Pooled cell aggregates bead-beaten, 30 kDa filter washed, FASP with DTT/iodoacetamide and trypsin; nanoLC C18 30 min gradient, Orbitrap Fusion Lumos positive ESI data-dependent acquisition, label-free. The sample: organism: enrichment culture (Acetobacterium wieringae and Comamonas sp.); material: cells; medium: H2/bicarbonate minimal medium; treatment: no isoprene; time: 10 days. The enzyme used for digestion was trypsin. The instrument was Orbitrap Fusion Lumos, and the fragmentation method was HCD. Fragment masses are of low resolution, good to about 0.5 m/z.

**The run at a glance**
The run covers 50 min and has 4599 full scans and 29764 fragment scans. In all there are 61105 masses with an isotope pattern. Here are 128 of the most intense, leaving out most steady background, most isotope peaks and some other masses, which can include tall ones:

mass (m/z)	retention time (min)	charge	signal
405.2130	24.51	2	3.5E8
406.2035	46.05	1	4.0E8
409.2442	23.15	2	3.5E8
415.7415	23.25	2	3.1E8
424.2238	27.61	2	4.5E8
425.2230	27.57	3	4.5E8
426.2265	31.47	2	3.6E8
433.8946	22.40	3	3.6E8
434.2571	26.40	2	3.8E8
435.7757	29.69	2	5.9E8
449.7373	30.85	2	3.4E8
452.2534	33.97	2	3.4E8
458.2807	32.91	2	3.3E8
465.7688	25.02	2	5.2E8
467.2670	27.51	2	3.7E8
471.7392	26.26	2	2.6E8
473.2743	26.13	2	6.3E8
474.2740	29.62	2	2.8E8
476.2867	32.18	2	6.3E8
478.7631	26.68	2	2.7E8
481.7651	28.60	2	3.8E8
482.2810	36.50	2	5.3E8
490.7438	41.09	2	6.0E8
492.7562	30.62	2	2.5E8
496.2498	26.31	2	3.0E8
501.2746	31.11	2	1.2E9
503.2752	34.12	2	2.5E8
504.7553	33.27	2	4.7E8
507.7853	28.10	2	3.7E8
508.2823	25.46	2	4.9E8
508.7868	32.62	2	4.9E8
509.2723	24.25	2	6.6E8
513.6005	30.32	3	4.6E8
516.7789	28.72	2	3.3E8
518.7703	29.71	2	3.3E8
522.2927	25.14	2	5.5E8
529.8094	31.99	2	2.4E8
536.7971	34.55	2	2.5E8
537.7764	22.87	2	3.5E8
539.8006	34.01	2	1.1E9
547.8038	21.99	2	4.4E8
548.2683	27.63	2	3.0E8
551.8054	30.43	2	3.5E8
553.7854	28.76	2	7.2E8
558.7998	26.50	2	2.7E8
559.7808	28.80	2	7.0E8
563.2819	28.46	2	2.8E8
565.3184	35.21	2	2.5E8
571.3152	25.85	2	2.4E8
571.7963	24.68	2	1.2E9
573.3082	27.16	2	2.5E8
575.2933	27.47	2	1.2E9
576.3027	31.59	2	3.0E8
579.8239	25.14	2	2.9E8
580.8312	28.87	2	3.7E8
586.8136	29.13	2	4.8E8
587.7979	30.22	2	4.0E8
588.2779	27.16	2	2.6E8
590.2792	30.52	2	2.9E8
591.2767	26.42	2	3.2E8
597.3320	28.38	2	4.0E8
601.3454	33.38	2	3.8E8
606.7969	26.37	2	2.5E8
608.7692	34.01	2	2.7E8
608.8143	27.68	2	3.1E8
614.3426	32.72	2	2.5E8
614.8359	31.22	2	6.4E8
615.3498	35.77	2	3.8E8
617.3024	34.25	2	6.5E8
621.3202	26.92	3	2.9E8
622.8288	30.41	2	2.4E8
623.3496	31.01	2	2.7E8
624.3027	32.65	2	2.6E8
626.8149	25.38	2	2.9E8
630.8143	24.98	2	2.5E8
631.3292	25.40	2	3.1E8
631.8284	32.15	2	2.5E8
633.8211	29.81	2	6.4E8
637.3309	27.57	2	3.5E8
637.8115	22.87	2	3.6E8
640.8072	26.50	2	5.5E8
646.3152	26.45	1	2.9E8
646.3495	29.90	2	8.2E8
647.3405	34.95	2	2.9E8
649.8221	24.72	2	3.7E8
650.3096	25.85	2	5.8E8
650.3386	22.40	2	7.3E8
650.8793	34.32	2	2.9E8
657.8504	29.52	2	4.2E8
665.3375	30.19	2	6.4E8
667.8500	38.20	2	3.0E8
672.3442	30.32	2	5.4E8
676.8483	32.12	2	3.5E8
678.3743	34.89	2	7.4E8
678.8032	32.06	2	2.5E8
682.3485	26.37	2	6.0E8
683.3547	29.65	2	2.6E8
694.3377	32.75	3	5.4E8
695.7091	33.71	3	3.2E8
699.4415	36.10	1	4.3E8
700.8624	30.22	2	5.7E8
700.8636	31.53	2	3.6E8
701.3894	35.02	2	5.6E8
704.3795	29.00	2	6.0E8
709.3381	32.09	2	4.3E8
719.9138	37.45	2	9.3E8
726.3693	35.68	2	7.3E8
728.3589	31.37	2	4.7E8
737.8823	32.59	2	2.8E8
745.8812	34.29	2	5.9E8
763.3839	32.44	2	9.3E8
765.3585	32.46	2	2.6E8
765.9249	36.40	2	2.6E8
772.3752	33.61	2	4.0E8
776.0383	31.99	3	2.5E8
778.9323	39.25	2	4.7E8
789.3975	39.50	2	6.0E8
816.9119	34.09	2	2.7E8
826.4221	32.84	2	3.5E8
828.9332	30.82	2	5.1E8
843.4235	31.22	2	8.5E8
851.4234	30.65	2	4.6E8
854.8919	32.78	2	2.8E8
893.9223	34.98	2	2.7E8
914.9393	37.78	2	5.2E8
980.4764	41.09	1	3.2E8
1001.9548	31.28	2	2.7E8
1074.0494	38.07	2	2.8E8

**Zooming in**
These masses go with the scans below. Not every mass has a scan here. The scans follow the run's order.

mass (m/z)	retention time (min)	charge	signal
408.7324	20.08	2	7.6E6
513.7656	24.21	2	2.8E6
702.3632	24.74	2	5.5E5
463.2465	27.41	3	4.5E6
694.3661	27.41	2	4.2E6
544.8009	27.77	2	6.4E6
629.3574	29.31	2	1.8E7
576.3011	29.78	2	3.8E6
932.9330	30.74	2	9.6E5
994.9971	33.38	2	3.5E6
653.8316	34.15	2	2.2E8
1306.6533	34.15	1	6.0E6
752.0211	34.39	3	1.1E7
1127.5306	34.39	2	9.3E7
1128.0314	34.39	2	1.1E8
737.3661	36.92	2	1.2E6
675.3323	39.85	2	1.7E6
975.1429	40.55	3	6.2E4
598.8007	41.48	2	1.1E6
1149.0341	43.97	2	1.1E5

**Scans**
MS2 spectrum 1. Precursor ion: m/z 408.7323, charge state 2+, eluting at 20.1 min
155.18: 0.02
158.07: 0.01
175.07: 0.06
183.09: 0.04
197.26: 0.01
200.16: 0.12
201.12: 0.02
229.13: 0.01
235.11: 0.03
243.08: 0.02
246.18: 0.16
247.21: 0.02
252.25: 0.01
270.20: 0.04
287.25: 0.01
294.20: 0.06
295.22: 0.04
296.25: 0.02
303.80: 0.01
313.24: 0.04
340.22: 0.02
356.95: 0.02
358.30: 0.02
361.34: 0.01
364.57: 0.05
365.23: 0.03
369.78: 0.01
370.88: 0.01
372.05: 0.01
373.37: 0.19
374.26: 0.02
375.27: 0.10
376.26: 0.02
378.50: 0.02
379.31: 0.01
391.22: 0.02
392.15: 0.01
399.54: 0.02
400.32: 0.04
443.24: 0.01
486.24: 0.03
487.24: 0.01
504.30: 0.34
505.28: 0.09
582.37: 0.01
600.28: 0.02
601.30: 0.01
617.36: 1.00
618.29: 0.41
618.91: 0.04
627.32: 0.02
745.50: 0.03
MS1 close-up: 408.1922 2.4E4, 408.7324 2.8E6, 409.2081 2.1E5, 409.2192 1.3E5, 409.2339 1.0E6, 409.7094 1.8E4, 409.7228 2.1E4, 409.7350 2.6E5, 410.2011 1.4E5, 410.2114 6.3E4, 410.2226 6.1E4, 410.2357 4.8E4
Peptide: AKLEEAR, almost certain, 99%
Fragment ions: 175.07 is y1+, 246.18 is y2+, 375.27 is y3+, 504.30 is y4+, 617.36 is y5+, 745.50 is y6+, 373.37 is y6++, 200.16 is b2+, 313.24 is b3+, 358.30 is y3-NH3+, 486.24 is y4-H2O+, 183.09 is b2-NH3+, 376.26 is y3+ 13C, 505.28 is y4+ 13C, 618.29 is y5+ 13C

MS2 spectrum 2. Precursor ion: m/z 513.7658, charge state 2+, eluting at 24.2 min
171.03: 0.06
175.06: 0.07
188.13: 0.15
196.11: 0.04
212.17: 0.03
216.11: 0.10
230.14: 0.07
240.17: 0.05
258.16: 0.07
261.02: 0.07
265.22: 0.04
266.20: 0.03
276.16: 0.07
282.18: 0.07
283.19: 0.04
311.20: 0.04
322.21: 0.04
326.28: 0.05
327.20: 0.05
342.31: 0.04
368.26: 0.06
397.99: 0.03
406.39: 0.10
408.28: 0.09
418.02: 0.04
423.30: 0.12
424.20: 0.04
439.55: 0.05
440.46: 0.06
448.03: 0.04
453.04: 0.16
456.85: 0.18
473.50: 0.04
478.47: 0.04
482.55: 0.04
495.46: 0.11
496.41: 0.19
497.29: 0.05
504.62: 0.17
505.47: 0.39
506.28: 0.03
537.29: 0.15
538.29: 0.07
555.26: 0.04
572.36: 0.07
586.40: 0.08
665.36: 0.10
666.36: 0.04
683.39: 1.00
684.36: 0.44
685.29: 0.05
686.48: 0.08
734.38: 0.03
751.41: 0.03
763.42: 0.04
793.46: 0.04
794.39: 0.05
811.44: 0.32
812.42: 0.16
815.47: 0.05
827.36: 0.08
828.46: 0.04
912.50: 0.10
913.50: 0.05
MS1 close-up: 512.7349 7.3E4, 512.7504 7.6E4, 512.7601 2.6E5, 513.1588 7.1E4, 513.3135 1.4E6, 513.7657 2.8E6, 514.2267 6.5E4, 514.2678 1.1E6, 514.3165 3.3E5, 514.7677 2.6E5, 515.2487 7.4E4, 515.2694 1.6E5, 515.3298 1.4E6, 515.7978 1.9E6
Peptide: NTKPYFEK, almost certain, 98%
Fragment ions: 276.16 is y2+, 683.39 is y5+, 811.44 is y6+, 406.39 is y6++, 912.50 is y7+, 456.85 is y7++, 216.11 is b2+, 751.41 is b6+, 258.16 is y2-H2O+, 665.36 is y5-H2O+, 793.46 is y6-H2O+, 794.39 is y6-NH3+, 326.28 is b3-H2O+, 734.38 is b6-NH3+, 188.13 is a2+, 423.30 is y3+ or b4-H2O+, 504.62 is parent-H2O++, 684.36 is y5+ 13C, 812.42 is y6+ 13C, 913.50 is y7+ 13C

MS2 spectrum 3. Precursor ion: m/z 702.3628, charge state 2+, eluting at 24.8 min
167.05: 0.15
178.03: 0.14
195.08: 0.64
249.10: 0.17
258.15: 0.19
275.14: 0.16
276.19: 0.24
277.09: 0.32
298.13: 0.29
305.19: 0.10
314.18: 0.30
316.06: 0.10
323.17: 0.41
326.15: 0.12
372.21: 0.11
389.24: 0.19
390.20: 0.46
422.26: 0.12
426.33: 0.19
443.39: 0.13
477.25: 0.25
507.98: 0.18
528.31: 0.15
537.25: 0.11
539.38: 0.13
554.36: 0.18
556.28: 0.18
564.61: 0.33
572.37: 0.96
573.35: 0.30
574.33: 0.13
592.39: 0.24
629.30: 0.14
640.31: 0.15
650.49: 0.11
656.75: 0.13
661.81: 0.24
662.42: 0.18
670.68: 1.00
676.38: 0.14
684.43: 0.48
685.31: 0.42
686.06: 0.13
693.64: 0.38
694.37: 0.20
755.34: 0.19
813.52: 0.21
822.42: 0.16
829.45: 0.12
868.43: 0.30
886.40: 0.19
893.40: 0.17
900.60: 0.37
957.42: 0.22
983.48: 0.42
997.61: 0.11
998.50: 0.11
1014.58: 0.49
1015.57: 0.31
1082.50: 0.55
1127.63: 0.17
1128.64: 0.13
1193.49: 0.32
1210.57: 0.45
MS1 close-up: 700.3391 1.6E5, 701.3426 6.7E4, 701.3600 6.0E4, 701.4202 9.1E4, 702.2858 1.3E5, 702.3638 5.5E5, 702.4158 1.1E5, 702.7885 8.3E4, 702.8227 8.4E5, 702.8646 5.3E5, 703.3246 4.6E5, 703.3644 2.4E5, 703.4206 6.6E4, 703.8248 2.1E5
Peptide: M(ox)ELNSIKPAEGAK, almost certain, 99%
Fragment ions: 275.14 is y3+, 572.37 is y6+, 813.52 is y8+, 900.60 is y9+, 1014.58 is y10+, 507.98 is y10++, 1127.63 is y11+, 564.61 is y11++, 277.09 is b2+, 390.20 is b3+, 258.15 is y3-NH3+, 554.36 is y6-H2O+, 997.61 is y10-NH3+, 372.21 is b3-H2O+, 983.48 is b9-NH3+, 249.10 is a2+, 676.38 is a6+, 629.30 is b12++ or y12++, 693.64 is parent-H2O++, 573.35 is y6+ 13C, 1015.57 is y10+ 13C, 1128.64 is y11+ 13C

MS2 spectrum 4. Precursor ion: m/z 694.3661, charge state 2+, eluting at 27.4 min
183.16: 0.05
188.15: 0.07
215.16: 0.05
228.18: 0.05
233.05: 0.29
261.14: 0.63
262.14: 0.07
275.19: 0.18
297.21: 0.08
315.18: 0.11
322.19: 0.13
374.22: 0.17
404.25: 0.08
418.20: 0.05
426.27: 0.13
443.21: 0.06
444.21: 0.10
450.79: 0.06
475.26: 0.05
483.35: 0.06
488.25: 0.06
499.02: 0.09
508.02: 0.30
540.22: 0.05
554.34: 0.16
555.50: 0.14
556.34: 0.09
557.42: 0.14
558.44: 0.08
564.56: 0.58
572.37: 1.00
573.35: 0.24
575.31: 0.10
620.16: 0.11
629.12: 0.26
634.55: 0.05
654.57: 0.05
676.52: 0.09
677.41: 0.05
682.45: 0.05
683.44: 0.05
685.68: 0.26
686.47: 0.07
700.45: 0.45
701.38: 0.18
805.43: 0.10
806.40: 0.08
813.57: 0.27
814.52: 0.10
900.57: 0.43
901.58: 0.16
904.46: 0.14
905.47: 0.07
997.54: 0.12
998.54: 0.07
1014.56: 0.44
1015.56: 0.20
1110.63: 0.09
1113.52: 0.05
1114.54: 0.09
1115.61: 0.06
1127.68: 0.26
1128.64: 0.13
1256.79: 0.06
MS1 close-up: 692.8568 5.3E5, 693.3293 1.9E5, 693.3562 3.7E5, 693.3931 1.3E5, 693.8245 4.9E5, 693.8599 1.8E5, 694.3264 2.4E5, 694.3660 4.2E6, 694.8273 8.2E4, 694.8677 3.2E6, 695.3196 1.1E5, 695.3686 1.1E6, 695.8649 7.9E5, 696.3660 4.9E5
Compared with scan 3, the neutral mass is about 15.99 Da lighter. Shared peaks include that scan's y3+, y6+, y8+, y9+, y10+, y10++, y11+ and y11++. Moved by the same mass: that scan's b2+ to 261.14, b3+ to 374.22.
Peptide: MELNSIKPAEGAK, almost certain, 99%
Fragment ions: 275.19 is y3+, 404.25 is y4+, 475.26 is y5+, 572.37 is y6+, 700.45 is y7+, 813.57 is y8+, 900.57 is y9+, 450.79 is y9++, 1014.56 is y10+, 508.02 is y10++, 1127.68 is y11+, 564.56 is y11++, 1256.79 is y12+, 629.12 is y12++, 261.14 is b2+, 374.22 is b3+, 488.25 is b4+, 575.31 is b5+, 1113.52 is b10+, 554.34 is y6-H2O+, 682.45 is y7-H2O+, 997.54 is y10-NH3+, 499.02 is y10-H2O++, 1110.63 is y11-NH3+, 233.05 is a2+, 557.42 is b10++ or b5-H2O+, 685.68 is parent-H2O++, 573.35 is y6+ 13C, 701.38 is y7+ 13C, 814.52 is y8+ 13C, 901.58 is y9+ 13C, 998.54 is y10-NH3+ 13C, 1015.56 is y10+ 13C, 1128.64 is y11+ 13C

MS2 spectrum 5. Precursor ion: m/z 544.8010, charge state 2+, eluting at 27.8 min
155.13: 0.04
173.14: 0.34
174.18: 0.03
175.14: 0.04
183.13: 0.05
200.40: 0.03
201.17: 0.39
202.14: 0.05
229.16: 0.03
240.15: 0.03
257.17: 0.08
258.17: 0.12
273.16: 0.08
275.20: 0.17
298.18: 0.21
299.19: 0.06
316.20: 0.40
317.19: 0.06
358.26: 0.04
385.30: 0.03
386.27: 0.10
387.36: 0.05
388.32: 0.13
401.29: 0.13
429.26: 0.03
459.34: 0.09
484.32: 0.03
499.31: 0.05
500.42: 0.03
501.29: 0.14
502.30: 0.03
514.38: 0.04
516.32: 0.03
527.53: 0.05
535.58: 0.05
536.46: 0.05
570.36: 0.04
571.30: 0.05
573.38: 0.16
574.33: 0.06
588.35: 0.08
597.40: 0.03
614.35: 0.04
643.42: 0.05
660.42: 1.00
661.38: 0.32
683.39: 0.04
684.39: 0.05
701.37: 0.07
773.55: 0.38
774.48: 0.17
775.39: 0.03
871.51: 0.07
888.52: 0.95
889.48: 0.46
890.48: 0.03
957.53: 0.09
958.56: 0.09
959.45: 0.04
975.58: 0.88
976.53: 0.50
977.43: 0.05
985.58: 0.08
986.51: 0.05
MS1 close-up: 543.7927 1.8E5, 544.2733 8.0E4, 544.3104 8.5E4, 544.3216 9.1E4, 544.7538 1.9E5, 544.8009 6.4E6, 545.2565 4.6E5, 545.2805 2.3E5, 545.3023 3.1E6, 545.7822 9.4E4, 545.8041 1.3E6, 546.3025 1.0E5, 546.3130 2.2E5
Peptide: LSDISNAIQK, almost certain, 99%
Fragment ions: 275.20 is y2+, 388.32 is y3+, 459.34 is y4+, 573.38 is y5+, 660.42 is y6+, 773.55 is y7+, 888.52 is y8+, 975.58 is y9+, 201.17 is b2+, 316.20 is b3+, 429.26 is b4+, 516.32 is b5+, 701.37 is b7+, 257.17 is y2-H2O+, 258.17 is y2-NH3+, 643.42 is y6-NH3+, 871.51 is y8-NH3+, 957.53 is y9-H2O+, 183.13 is b2-H2O+, 298.18 is b3-H2O+, 683.39 is b7-H2O+, 684.39 is b7-NH3+, 173.14 is a2+, 401.29 is a4+, 574.33 is y5+ 13C, 661.38 is y6+ 13C, 774.48 is y7+ 13C, 889.48 is y8+ 13C, 976.53 is y9+ 13C

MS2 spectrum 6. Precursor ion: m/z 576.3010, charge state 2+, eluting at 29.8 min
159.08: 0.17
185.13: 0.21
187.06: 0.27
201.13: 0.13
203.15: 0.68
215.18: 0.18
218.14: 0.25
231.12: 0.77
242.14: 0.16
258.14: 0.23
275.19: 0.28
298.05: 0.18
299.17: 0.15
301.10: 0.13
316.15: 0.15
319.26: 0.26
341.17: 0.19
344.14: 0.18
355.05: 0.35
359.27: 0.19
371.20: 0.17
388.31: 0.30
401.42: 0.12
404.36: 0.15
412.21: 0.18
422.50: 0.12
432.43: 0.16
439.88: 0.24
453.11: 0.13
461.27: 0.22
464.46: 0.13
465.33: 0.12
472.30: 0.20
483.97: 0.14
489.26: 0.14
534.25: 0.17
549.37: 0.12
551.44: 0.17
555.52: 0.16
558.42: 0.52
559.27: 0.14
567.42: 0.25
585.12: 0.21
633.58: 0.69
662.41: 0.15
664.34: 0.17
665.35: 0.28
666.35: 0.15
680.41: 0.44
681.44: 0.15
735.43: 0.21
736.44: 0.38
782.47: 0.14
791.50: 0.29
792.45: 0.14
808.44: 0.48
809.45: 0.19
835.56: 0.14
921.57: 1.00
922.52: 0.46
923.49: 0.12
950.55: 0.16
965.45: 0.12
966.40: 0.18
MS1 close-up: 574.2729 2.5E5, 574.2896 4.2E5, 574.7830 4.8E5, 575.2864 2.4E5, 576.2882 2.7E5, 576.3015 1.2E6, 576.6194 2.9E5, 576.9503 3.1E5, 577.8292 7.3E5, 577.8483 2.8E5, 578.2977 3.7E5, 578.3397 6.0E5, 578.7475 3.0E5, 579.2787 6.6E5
Peptide: TELQEYIQK, almost certain, 99%
Fragment ions: 275.19 is y2+, 388.31 is y3+, 551.44 is y4+, 680.41 is y5+, 808.44 is y6+, 921.57 is y7+, 461.27 is y7++, 231.12 is b2+, 344.14 is b3+, 472.30 is b4+, 662.41 is y5-H2O+, 203.15 is a2+, 316.15 is a3+, 567.42 is parent-H2O++, 681.44 is y5+ 13C, 809.45 is y6+ 13C, 922.52 is y7+ 13C

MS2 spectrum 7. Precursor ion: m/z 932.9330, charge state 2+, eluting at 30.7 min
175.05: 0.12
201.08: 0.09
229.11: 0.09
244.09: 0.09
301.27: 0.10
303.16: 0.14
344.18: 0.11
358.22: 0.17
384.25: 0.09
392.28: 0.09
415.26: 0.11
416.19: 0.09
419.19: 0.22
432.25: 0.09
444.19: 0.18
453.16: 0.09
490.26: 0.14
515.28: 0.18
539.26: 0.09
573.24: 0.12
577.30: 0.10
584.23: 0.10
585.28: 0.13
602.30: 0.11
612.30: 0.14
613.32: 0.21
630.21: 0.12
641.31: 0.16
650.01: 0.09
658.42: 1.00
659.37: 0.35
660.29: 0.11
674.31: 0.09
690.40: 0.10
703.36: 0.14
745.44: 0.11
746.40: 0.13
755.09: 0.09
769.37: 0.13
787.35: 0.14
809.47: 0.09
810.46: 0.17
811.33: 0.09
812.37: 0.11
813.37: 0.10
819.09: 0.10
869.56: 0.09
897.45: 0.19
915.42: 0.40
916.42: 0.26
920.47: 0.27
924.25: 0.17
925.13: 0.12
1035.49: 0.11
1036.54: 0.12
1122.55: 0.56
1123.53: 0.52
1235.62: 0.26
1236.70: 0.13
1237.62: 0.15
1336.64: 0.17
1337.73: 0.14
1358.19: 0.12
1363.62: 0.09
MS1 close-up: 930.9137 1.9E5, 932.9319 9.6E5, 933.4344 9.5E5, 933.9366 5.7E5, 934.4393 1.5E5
Peptide: IDEGNTLSDFDPEEKR, almost certain, 99%
Fragment ions: 175.05 is y1+, 303.16 is y2+, 432.25 is y3+, 658.42 is y5+, 920.47 is y7+, 1035.49 is y8+, 1122.55 is y9+, 1235.62 is y10+, 1336.64 is y11+, 819.09 is y14++, 229.11 is b2+, 358.22 is b3+, 415.26 is b4+, 630.21 is b6+, 641.31 is y5-NH3+, 612.30 is b6-H2O+, 613.32 is b6-NH3+, 812.37 is b8-H2O+, 201.08 is a2+, 602.30 is a6+, 924.25 is parent-H2O++, 659.37 is y5+ 13C, 1236.70 is y10+ 13C, 1337.73 is y11+ 13C

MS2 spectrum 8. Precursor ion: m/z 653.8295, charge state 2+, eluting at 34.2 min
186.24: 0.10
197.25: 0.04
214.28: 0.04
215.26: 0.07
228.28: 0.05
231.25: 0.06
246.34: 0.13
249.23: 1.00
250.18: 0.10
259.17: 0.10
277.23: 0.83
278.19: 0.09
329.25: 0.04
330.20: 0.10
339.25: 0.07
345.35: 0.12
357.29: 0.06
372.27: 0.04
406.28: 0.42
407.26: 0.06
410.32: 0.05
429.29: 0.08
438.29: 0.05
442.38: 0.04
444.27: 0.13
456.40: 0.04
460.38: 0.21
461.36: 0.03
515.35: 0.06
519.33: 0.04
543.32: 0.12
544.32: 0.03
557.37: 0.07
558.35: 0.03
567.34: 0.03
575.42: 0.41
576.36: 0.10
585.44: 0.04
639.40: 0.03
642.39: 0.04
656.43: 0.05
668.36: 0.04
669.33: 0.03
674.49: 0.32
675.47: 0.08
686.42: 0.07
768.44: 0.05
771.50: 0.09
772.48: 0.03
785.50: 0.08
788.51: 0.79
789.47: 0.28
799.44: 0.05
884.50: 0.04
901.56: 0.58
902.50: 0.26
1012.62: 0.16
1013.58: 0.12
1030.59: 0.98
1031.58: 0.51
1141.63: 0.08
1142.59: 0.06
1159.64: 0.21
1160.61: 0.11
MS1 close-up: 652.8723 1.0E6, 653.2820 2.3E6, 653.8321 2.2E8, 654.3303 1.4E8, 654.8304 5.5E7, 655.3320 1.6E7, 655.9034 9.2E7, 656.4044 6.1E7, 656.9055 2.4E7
Peptide: FEELNVDDVVK, almost certain, 99%
Fragment ions: 246.34 is y2+, 345.35 is y3+, 460.38 is y4+, 575.42 is y5+, 674.49 is y6+, 788.51 is y7+, 901.56 is y8+, 1030.59 is y9+, 1159.64 is y10+, 277.23 is b2+, 406.28 is b3+, 519.33 is b4+, 228.28 is y2-H2O+, 557.37 is y5-H2O+, 656.43 is y6-H2O+, 771.50 is y7-NH3+, 884.50 is y8-NH3+, 1012.62 is y9-H2O+, 1141.63 is y10-H2O+, 259.17 is b2-H2O+, 249.23 is a2+, 407.26 is b3+ 13C, 461.36 is y4+ 13C, 576.36 is y5+ 13C, 675.47 is y6+ 13C, 772.48 is y7-NH3+ 13C, 789.47 is y7+ 13C, 902.50 is y8+ 13C, 1031.58 is y9+ 13C

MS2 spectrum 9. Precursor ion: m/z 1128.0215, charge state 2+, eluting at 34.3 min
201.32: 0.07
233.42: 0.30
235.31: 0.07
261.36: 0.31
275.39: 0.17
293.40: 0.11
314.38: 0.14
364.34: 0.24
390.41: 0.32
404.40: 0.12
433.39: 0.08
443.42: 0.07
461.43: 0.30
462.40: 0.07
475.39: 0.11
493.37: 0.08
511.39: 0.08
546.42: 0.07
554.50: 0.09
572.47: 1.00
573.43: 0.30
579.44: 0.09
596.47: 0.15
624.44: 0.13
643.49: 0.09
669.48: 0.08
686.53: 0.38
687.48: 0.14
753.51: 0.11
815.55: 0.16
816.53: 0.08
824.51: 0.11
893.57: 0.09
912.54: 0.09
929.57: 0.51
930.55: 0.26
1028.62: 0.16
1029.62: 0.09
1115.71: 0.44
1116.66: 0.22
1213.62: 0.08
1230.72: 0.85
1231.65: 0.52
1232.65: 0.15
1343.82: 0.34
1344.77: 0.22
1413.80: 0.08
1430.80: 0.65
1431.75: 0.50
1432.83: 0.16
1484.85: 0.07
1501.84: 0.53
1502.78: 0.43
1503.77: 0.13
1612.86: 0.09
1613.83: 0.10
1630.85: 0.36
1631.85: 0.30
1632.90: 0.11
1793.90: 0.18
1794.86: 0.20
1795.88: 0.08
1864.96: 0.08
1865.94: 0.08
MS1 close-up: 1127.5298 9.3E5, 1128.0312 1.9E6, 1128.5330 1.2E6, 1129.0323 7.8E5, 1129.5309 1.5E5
Peptide: FLEAYEASIDSVN(deam)ENPAEGAK, about even, 60%; alternatively FLEAYEASIDSVNEN(deam)PAEGAK, less likely, 10%; alternatively something unlisted, less likely, 30%
Fragment ions (best match): 275.39 is y3+, 404.40 is y4+, 475.39 is y5+, 572.47 is y6+, 686.53 is y7+, 815.55 is y8+, 930.55 is y9+, 1029.62 is y10+, 1116.66 is y11+, 1231.65 is y12+, 1344.77 is y13+, 1431.75 is y14+, 1631.85 is y16+, 1865.94 is y18+, 261.36 is b2+, 390.41 is b3+, 461.43 is b4+, 624.44 is b5+, 753.51 is b6+, 824.51 is b7+, 201.32 is y2-NH3+, 554.50 is y6-H2O+, 669.48 is y7-NH3+, 912.54 is y9-H2O+, 1213.62 is y12-H2O+, 1413.80 is y14-H2O+, 1484.85 is y15-H2O+, 1613.83 is y16-H2O+, 443.42 is b4-H2O+, 893.57 is b8-H2O+, 233.42 is a2+, 433.39 is a4+, 596.47 is a5+, 462.40 is b4+ 13C, 573.43 is y6+ 13C, 687.48 is y7+ 13C, 1232.65 is y12+ 13C, 1432.83 is y14+ 13C, 1632.90 is y16+ 13C

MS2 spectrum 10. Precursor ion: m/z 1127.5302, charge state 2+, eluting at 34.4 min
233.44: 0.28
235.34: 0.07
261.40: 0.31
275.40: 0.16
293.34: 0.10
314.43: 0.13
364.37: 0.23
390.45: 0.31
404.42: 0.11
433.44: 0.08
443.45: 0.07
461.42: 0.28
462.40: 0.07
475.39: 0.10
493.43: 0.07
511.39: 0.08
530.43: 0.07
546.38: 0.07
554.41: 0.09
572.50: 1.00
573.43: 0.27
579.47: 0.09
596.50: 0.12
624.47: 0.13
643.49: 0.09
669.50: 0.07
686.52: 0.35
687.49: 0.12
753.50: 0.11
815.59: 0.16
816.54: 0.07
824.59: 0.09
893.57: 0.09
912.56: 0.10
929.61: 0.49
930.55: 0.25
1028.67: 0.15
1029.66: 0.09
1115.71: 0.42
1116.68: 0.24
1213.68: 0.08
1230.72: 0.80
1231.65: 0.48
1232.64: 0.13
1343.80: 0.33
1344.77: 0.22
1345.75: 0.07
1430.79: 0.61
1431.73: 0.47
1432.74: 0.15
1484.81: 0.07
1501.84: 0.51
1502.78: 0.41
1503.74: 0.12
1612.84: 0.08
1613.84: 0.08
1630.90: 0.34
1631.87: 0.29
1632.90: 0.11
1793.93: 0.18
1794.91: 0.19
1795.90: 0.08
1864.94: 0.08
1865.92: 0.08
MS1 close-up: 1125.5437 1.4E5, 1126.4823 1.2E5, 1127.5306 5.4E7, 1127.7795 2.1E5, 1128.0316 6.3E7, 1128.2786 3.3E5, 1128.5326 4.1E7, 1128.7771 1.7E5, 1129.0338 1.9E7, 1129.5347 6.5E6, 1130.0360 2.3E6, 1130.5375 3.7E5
Peptide: FLEAYEASIDSVNENPAEGAK, almost certain, 99%
Fragment ions: 275.40 is y3+, 404.42 is y4+, 475.39 is y5+, 572.50 is y6+, 686.52 is y7+, 815.59 is y8+, 929.61 is y9+, 1028.67 is y10+, 1115.71 is y11+, 1230.72 is y12+, 1343.80 is y13+, 1430.79 is y14+, 1501.84 is y15+, 1630.90 is y16+, 1793.93 is y17+, 1864.94 is y18+, 261.40 is b2+, 390.45 is b3+, 461.42 is b4+, 624.47 is b5+, 753.50 is b6+, 824.59 is b7+, 554.41 is y6-H2O+, 669.50 is y7-NH3+, 912.56 is y9-NH3+, 1213.68 is y12-NH3+, 1484.81 is y15-NH3+, 1612.84 is y16-H2O+, 443.45 is b4-H2O+, 893.57 is b8-H2O+, 233.44 is a2+, 433.44 is a4+, 596.50 is a5+, 462.40 is b4+ 13C, 573.43 is y6+ 13C, 687.49 is y7+ 13C, 816.54 is y8+ 13C, 930.55 is y9+ 13C, 1029.66 is y10+ 13C, 1116.68 is y11+ 13C, 1231.65 is y12+ 13C, 1344.77 is y13+ 13C, 1431.73 is y14+ 13C, 1502.78 is y15+ 13C, 1631.87 is y16+ 13C, 1794.91 is y17+ 13C, 1865.92 is y18+ 13C

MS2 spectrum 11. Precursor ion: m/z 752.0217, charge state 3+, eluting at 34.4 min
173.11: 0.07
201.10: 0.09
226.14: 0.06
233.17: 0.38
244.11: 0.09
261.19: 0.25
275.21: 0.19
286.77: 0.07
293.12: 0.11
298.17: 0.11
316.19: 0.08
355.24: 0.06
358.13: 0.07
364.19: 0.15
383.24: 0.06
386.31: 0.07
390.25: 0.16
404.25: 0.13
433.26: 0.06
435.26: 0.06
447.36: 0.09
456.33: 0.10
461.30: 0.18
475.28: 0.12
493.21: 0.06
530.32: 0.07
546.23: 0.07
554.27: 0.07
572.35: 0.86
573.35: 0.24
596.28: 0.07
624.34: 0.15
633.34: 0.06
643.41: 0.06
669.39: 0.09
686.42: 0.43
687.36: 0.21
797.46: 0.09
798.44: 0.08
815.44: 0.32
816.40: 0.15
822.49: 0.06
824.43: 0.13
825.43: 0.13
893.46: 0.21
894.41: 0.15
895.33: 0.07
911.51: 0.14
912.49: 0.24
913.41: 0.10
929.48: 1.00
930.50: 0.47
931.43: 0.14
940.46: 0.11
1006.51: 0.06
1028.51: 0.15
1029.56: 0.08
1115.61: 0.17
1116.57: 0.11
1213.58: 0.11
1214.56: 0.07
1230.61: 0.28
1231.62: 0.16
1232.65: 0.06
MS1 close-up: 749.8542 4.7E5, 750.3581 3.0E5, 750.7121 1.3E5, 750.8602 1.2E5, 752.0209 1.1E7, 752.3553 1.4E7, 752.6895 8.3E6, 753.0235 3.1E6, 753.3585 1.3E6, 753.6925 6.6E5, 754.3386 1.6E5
Same neutral mass as scan 10, in a different charge state and at about the same time. The peaks in common include that scan's y5+, y6+, y7+, y8+, y9+, y10+, y11+ and y12+.
Peptide: FLEAYEASIDSVNENPAEGAK, almost certain, 99%
Fragment ions: 275.21 is y3+, 404.25 is y4+, 475.28 is y5+, 572.35 is y6+, 286.77 is y6++, 686.42 is y7+, 815.44 is y8+, 929.48 is y9+, 1028.51 is y10+, 1115.61 is y11+, 1230.61 is y12+, 261.19 is b2+, 390.25 is b3+, 461.30 is b4+, 624.34 is b5+, 824.43 is b7+, 911.51 is b8+, 201.10 is y2-NH3+, 386.31 is y4-H2O+, 554.27 is y6-H2O+, 669.39 is y7-NH3+, 797.46 is y8-H2O+, 912.49 is y9-NH3+, 1213.58 is y12-NH3+, 893.46 is b8-H2O+, 1006.51 is b9-H2O+, 233.17 is a2+, 433.26 is a4+, 573.35 is y6+ 13C, 687.36 is y7+ 13C, 816.40 is y8+ 13C, 894.41 is b8-H2O+ 13C, 913.41 is y9-NH3+ 13C, 930.50 is y9+ 13C, 1029.56 is y10+ 13C, 1116.57 is y11+ 13C, 1214.56 is y12-NH3+ 13C, 1231.62 is y12+ 13C

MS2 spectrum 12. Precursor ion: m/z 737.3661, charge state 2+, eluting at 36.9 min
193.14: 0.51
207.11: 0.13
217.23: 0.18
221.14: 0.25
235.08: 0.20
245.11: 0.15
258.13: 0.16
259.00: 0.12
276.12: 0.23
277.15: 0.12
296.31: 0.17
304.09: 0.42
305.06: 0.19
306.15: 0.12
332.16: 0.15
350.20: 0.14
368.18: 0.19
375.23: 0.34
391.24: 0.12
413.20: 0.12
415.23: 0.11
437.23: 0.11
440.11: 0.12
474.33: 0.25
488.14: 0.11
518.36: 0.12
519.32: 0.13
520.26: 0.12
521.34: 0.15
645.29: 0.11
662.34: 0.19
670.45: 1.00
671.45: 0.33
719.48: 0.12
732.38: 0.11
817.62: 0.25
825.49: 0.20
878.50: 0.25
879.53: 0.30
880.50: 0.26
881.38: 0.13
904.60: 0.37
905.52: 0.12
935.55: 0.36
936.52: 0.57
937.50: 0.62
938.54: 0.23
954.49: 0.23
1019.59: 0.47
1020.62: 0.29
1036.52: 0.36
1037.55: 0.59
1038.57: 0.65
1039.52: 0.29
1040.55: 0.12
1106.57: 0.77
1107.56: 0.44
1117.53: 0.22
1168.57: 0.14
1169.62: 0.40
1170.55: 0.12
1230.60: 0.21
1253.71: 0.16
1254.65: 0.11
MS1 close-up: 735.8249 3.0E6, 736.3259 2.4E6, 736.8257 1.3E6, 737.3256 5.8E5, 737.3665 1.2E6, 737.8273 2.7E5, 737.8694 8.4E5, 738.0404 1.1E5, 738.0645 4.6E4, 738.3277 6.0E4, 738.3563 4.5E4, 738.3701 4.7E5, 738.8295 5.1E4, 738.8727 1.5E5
Peptide: GYFSDSFPVVVEK, almost certain, 99%
Fragment ions: 276.12 is y2+, 375.23 is y3+, 474.33 is y4+, 670.45 is y6+, 817.62 is y7+, 904.60 is y8+, 1019.59 is y9+, 1106.57 is y10+, 1253.71 is y11+, 221.14 is b2+, 368.18 is b3+, 258.13 is y2-H2O+, 350.20 is b3-H2O+, 437.23 is b4-H2O+, 193.14 is a2+, 671.45 is y6+ 13C, 905.52 is y8+ 13C, 1020.62 is y9+ 13C, 1107.56 is y10+ 13C, 1254.65 is y11+ 13C

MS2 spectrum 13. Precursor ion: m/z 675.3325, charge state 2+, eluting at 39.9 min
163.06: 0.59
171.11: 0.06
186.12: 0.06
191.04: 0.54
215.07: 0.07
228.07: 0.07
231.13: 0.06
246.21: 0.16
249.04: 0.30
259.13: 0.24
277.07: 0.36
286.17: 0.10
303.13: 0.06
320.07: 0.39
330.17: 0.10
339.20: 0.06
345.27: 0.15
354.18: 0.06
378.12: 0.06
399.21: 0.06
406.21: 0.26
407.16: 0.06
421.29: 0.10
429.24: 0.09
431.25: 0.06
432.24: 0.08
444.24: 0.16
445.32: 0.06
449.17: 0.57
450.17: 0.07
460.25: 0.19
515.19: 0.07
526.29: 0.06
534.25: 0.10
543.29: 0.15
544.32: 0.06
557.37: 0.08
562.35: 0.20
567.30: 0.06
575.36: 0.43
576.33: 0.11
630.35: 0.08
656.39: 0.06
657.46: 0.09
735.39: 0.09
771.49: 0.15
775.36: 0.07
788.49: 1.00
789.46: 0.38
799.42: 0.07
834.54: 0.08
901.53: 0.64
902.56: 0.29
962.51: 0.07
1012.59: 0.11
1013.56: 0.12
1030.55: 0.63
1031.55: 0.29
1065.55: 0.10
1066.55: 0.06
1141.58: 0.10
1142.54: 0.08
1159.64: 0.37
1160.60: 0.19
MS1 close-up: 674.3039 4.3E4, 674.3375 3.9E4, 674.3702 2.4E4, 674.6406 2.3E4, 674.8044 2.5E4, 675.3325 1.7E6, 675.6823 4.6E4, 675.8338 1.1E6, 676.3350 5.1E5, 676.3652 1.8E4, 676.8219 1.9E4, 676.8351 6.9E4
Against scan 8, this peptide measures about 43.01 Da heavier. The peaks in common include that scan's y2+, y3+, y4+, y5+, y7+, y8+, y9+ and y10+. Moved by the same mass: scan 8's b2+ to 320.07, b3+ to 449.17, b4+ to 562.35.
Peptide: (carb)-FEELNVDDVVK, highly likely, 85%; alternatively something unlisted, less likely, 15%
Fragment ions: 246.21 is y2+, 345.27 is y3+, 460.25 is y4+, 575.36 is y5+, 788.49 is y7+, 901.53 is y8+, 1030.55 is y9+, 1159.64 is y10+, 191.04 is b1+, 320.07 is b2+, 449.17 is b3+, 562.35 is b4+, 775.36 is b6+, 557.37 is y5-H2O+, 656.39 is y6-H2O+, 657.46 is y6-NH3+, 771.49 is y7-NH3+, 1012.59 is y9-H2O+, 1013.56 is y9-NH3+, 1141.58 is y10-H2O+, 303.13 is b2-NH3+, 431.25 is b3-H2O+, 163.06 is a1+, 421.29 is a3+, 534.25 is a4+, 450.17 is b3+ 13C, 576.33 is y5+ 13C, 789.46 is y7+ 13C, 902.56 is y8+ 13C, 1031.55 is y9+ 13C, 1160.60 is y10+ 13C

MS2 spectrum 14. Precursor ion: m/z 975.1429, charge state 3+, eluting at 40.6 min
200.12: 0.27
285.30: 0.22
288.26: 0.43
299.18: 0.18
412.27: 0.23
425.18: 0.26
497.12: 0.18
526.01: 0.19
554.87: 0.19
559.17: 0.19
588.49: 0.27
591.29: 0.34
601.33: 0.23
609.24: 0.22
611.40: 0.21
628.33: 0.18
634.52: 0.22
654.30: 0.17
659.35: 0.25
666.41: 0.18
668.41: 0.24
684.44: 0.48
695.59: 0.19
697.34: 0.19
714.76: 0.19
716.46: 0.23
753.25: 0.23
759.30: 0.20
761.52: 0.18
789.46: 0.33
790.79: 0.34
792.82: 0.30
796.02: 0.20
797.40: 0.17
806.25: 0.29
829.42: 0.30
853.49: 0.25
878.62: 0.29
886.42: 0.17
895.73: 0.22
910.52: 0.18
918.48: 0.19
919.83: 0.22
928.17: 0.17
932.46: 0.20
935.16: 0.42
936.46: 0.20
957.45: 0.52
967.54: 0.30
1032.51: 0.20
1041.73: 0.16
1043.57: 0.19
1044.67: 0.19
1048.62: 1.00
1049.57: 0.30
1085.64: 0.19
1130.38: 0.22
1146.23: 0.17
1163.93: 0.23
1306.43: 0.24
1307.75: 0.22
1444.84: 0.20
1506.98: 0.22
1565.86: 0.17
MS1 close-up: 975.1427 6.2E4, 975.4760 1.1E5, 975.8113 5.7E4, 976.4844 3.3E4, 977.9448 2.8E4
Peptide: AAGIVADDINTMADFEQLPFTDKGDLR, highly likely, 90%
Fragment ions: 288.26 is y2+, 588.49 is y5+, 1048.62 is y9+, 1565.86 is y13+, 1163.93 is y20++, 1306.43 is y23++, 928.17 is y25+++, 200.12 is b3+, 412.27 is b5+

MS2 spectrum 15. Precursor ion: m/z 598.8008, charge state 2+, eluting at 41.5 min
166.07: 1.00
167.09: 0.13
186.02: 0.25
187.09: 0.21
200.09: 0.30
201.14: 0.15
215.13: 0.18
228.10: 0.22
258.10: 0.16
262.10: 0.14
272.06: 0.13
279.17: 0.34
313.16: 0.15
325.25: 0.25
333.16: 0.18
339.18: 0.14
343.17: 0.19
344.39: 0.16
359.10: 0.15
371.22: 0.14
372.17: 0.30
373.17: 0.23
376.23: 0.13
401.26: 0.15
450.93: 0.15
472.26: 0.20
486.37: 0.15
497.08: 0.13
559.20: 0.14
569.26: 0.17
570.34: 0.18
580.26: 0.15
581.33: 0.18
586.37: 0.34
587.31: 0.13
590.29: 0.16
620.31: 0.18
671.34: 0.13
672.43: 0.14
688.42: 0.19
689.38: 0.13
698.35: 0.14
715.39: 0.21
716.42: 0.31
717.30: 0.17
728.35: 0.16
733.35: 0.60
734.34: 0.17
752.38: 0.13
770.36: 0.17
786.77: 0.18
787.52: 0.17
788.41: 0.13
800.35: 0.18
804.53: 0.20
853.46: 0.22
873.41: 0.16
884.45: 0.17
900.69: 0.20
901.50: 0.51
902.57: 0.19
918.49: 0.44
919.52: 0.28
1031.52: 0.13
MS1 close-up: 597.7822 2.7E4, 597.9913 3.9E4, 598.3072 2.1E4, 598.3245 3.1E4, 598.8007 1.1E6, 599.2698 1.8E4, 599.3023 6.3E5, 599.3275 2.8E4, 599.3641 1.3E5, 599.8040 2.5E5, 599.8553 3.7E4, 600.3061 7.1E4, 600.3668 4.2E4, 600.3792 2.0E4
Peptide: LTQENFANLF, almost certain, 99%
Fragment ions: 166.07 is y1+, 279.17 is y2+, 215.13 is b2+, 343.17 is b3+, 472.26 is b4+, 586.37 is b5+, 733.35 is b6+, 804.53 is b7+, 918.49 is b8+, 1031.52 is b9+, 376.23 is y3-NH3+, 325.25 is b3-H2O+, 569.26 is b5-NH3+, 715.39 is b6-H2O+, 587.31 is b5+ 13C, 734.34 is b6+ 13C, 919.52 is b8+ 13C

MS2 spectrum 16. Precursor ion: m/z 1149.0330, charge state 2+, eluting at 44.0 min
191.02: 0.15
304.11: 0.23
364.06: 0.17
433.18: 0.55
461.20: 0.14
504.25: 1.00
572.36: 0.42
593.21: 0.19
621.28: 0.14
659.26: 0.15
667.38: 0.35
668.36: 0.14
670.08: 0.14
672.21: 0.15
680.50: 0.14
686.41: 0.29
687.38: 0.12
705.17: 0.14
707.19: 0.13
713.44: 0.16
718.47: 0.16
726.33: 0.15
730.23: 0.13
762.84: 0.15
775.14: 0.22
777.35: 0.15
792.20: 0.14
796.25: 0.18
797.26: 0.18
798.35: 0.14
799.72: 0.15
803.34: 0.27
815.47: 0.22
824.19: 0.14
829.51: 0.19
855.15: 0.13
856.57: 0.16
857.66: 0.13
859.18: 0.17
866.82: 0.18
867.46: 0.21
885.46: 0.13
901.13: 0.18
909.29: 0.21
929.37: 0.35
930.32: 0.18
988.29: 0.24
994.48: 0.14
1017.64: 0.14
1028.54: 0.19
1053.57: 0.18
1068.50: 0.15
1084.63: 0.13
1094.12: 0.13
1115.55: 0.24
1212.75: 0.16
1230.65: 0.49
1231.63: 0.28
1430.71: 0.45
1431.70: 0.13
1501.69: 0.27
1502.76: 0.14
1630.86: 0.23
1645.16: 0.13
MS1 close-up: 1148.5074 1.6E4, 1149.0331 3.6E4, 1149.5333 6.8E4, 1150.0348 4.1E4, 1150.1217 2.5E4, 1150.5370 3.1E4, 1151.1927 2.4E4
Compared with scan 10, this peptide measures about 43.01 Da heavier. Recurring here: scan 10's y8+, y9+, y10+, y11+, y12+, y14+, y15+ and y16+. Moved by the same mass: scan 10's b2+ to 304.11, b3+ to 433.18, b4+ to 504.25, b5+ to 667.38, b6+ to 796.25.
Peptide: (carb)-FLEAYEASIDSVNENPAEGAK, highly likely, 90%
Fragment ions: 572.36 is y6+, 686.41 is y7+, 815.47 is y8+, 929.37 is y9+, 1028.54 is y10+, 1115.55 is y11+, 1230.65 is y12+, 1430.71 is y14+, 1501.69 is y15+, 1630.86 is y16+, 191.02 is b1+, 304.11 is b2+, 433.18 is b3+, 504.25 is b4+, 667.38 is b5+, 796.25 is b6+, 867.46 is b7+, 687.38 is y7+ 13C, 930.32 is y9+ 13C, 1231.63 is y12+ 13C, 1431.70 is y14+ 13C, 1502.76 is y15+ 13C

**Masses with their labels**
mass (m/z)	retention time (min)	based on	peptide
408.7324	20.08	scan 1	AKLEEAR
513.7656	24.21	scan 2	NTKPYFEK
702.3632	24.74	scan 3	M(ox)ELNSIKPAEGAK
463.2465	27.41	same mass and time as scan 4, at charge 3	MELNSIKPAEGAK
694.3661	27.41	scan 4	MELNSIKPAEGAK
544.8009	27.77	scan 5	LSDISNAIQK
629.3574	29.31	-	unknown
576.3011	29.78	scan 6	TELQEYIQK
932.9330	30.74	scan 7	IDEGNTLSDFDPEEKR
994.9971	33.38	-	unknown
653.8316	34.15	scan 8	FEELNVDDVVK
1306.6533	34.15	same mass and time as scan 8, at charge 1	FEELNVDDVVK
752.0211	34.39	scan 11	FLEAYEASIDSVNENPAEGAK
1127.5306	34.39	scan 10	FLEAYEASIDSVNENPAEGAK
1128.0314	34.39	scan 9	FLEAYEASIDSVN(deam)ENPAEGAK (uncertain)
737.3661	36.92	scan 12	GYFSDSFPVVVEK
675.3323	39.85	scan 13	(carb)-FEELNVDDVVK
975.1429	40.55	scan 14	AAGIVADDINTMADFEQLPFTDKGDLR
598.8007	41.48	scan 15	LTQENFANLF
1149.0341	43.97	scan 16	(carb)-FLEAYEASIDSVNENPAEGAK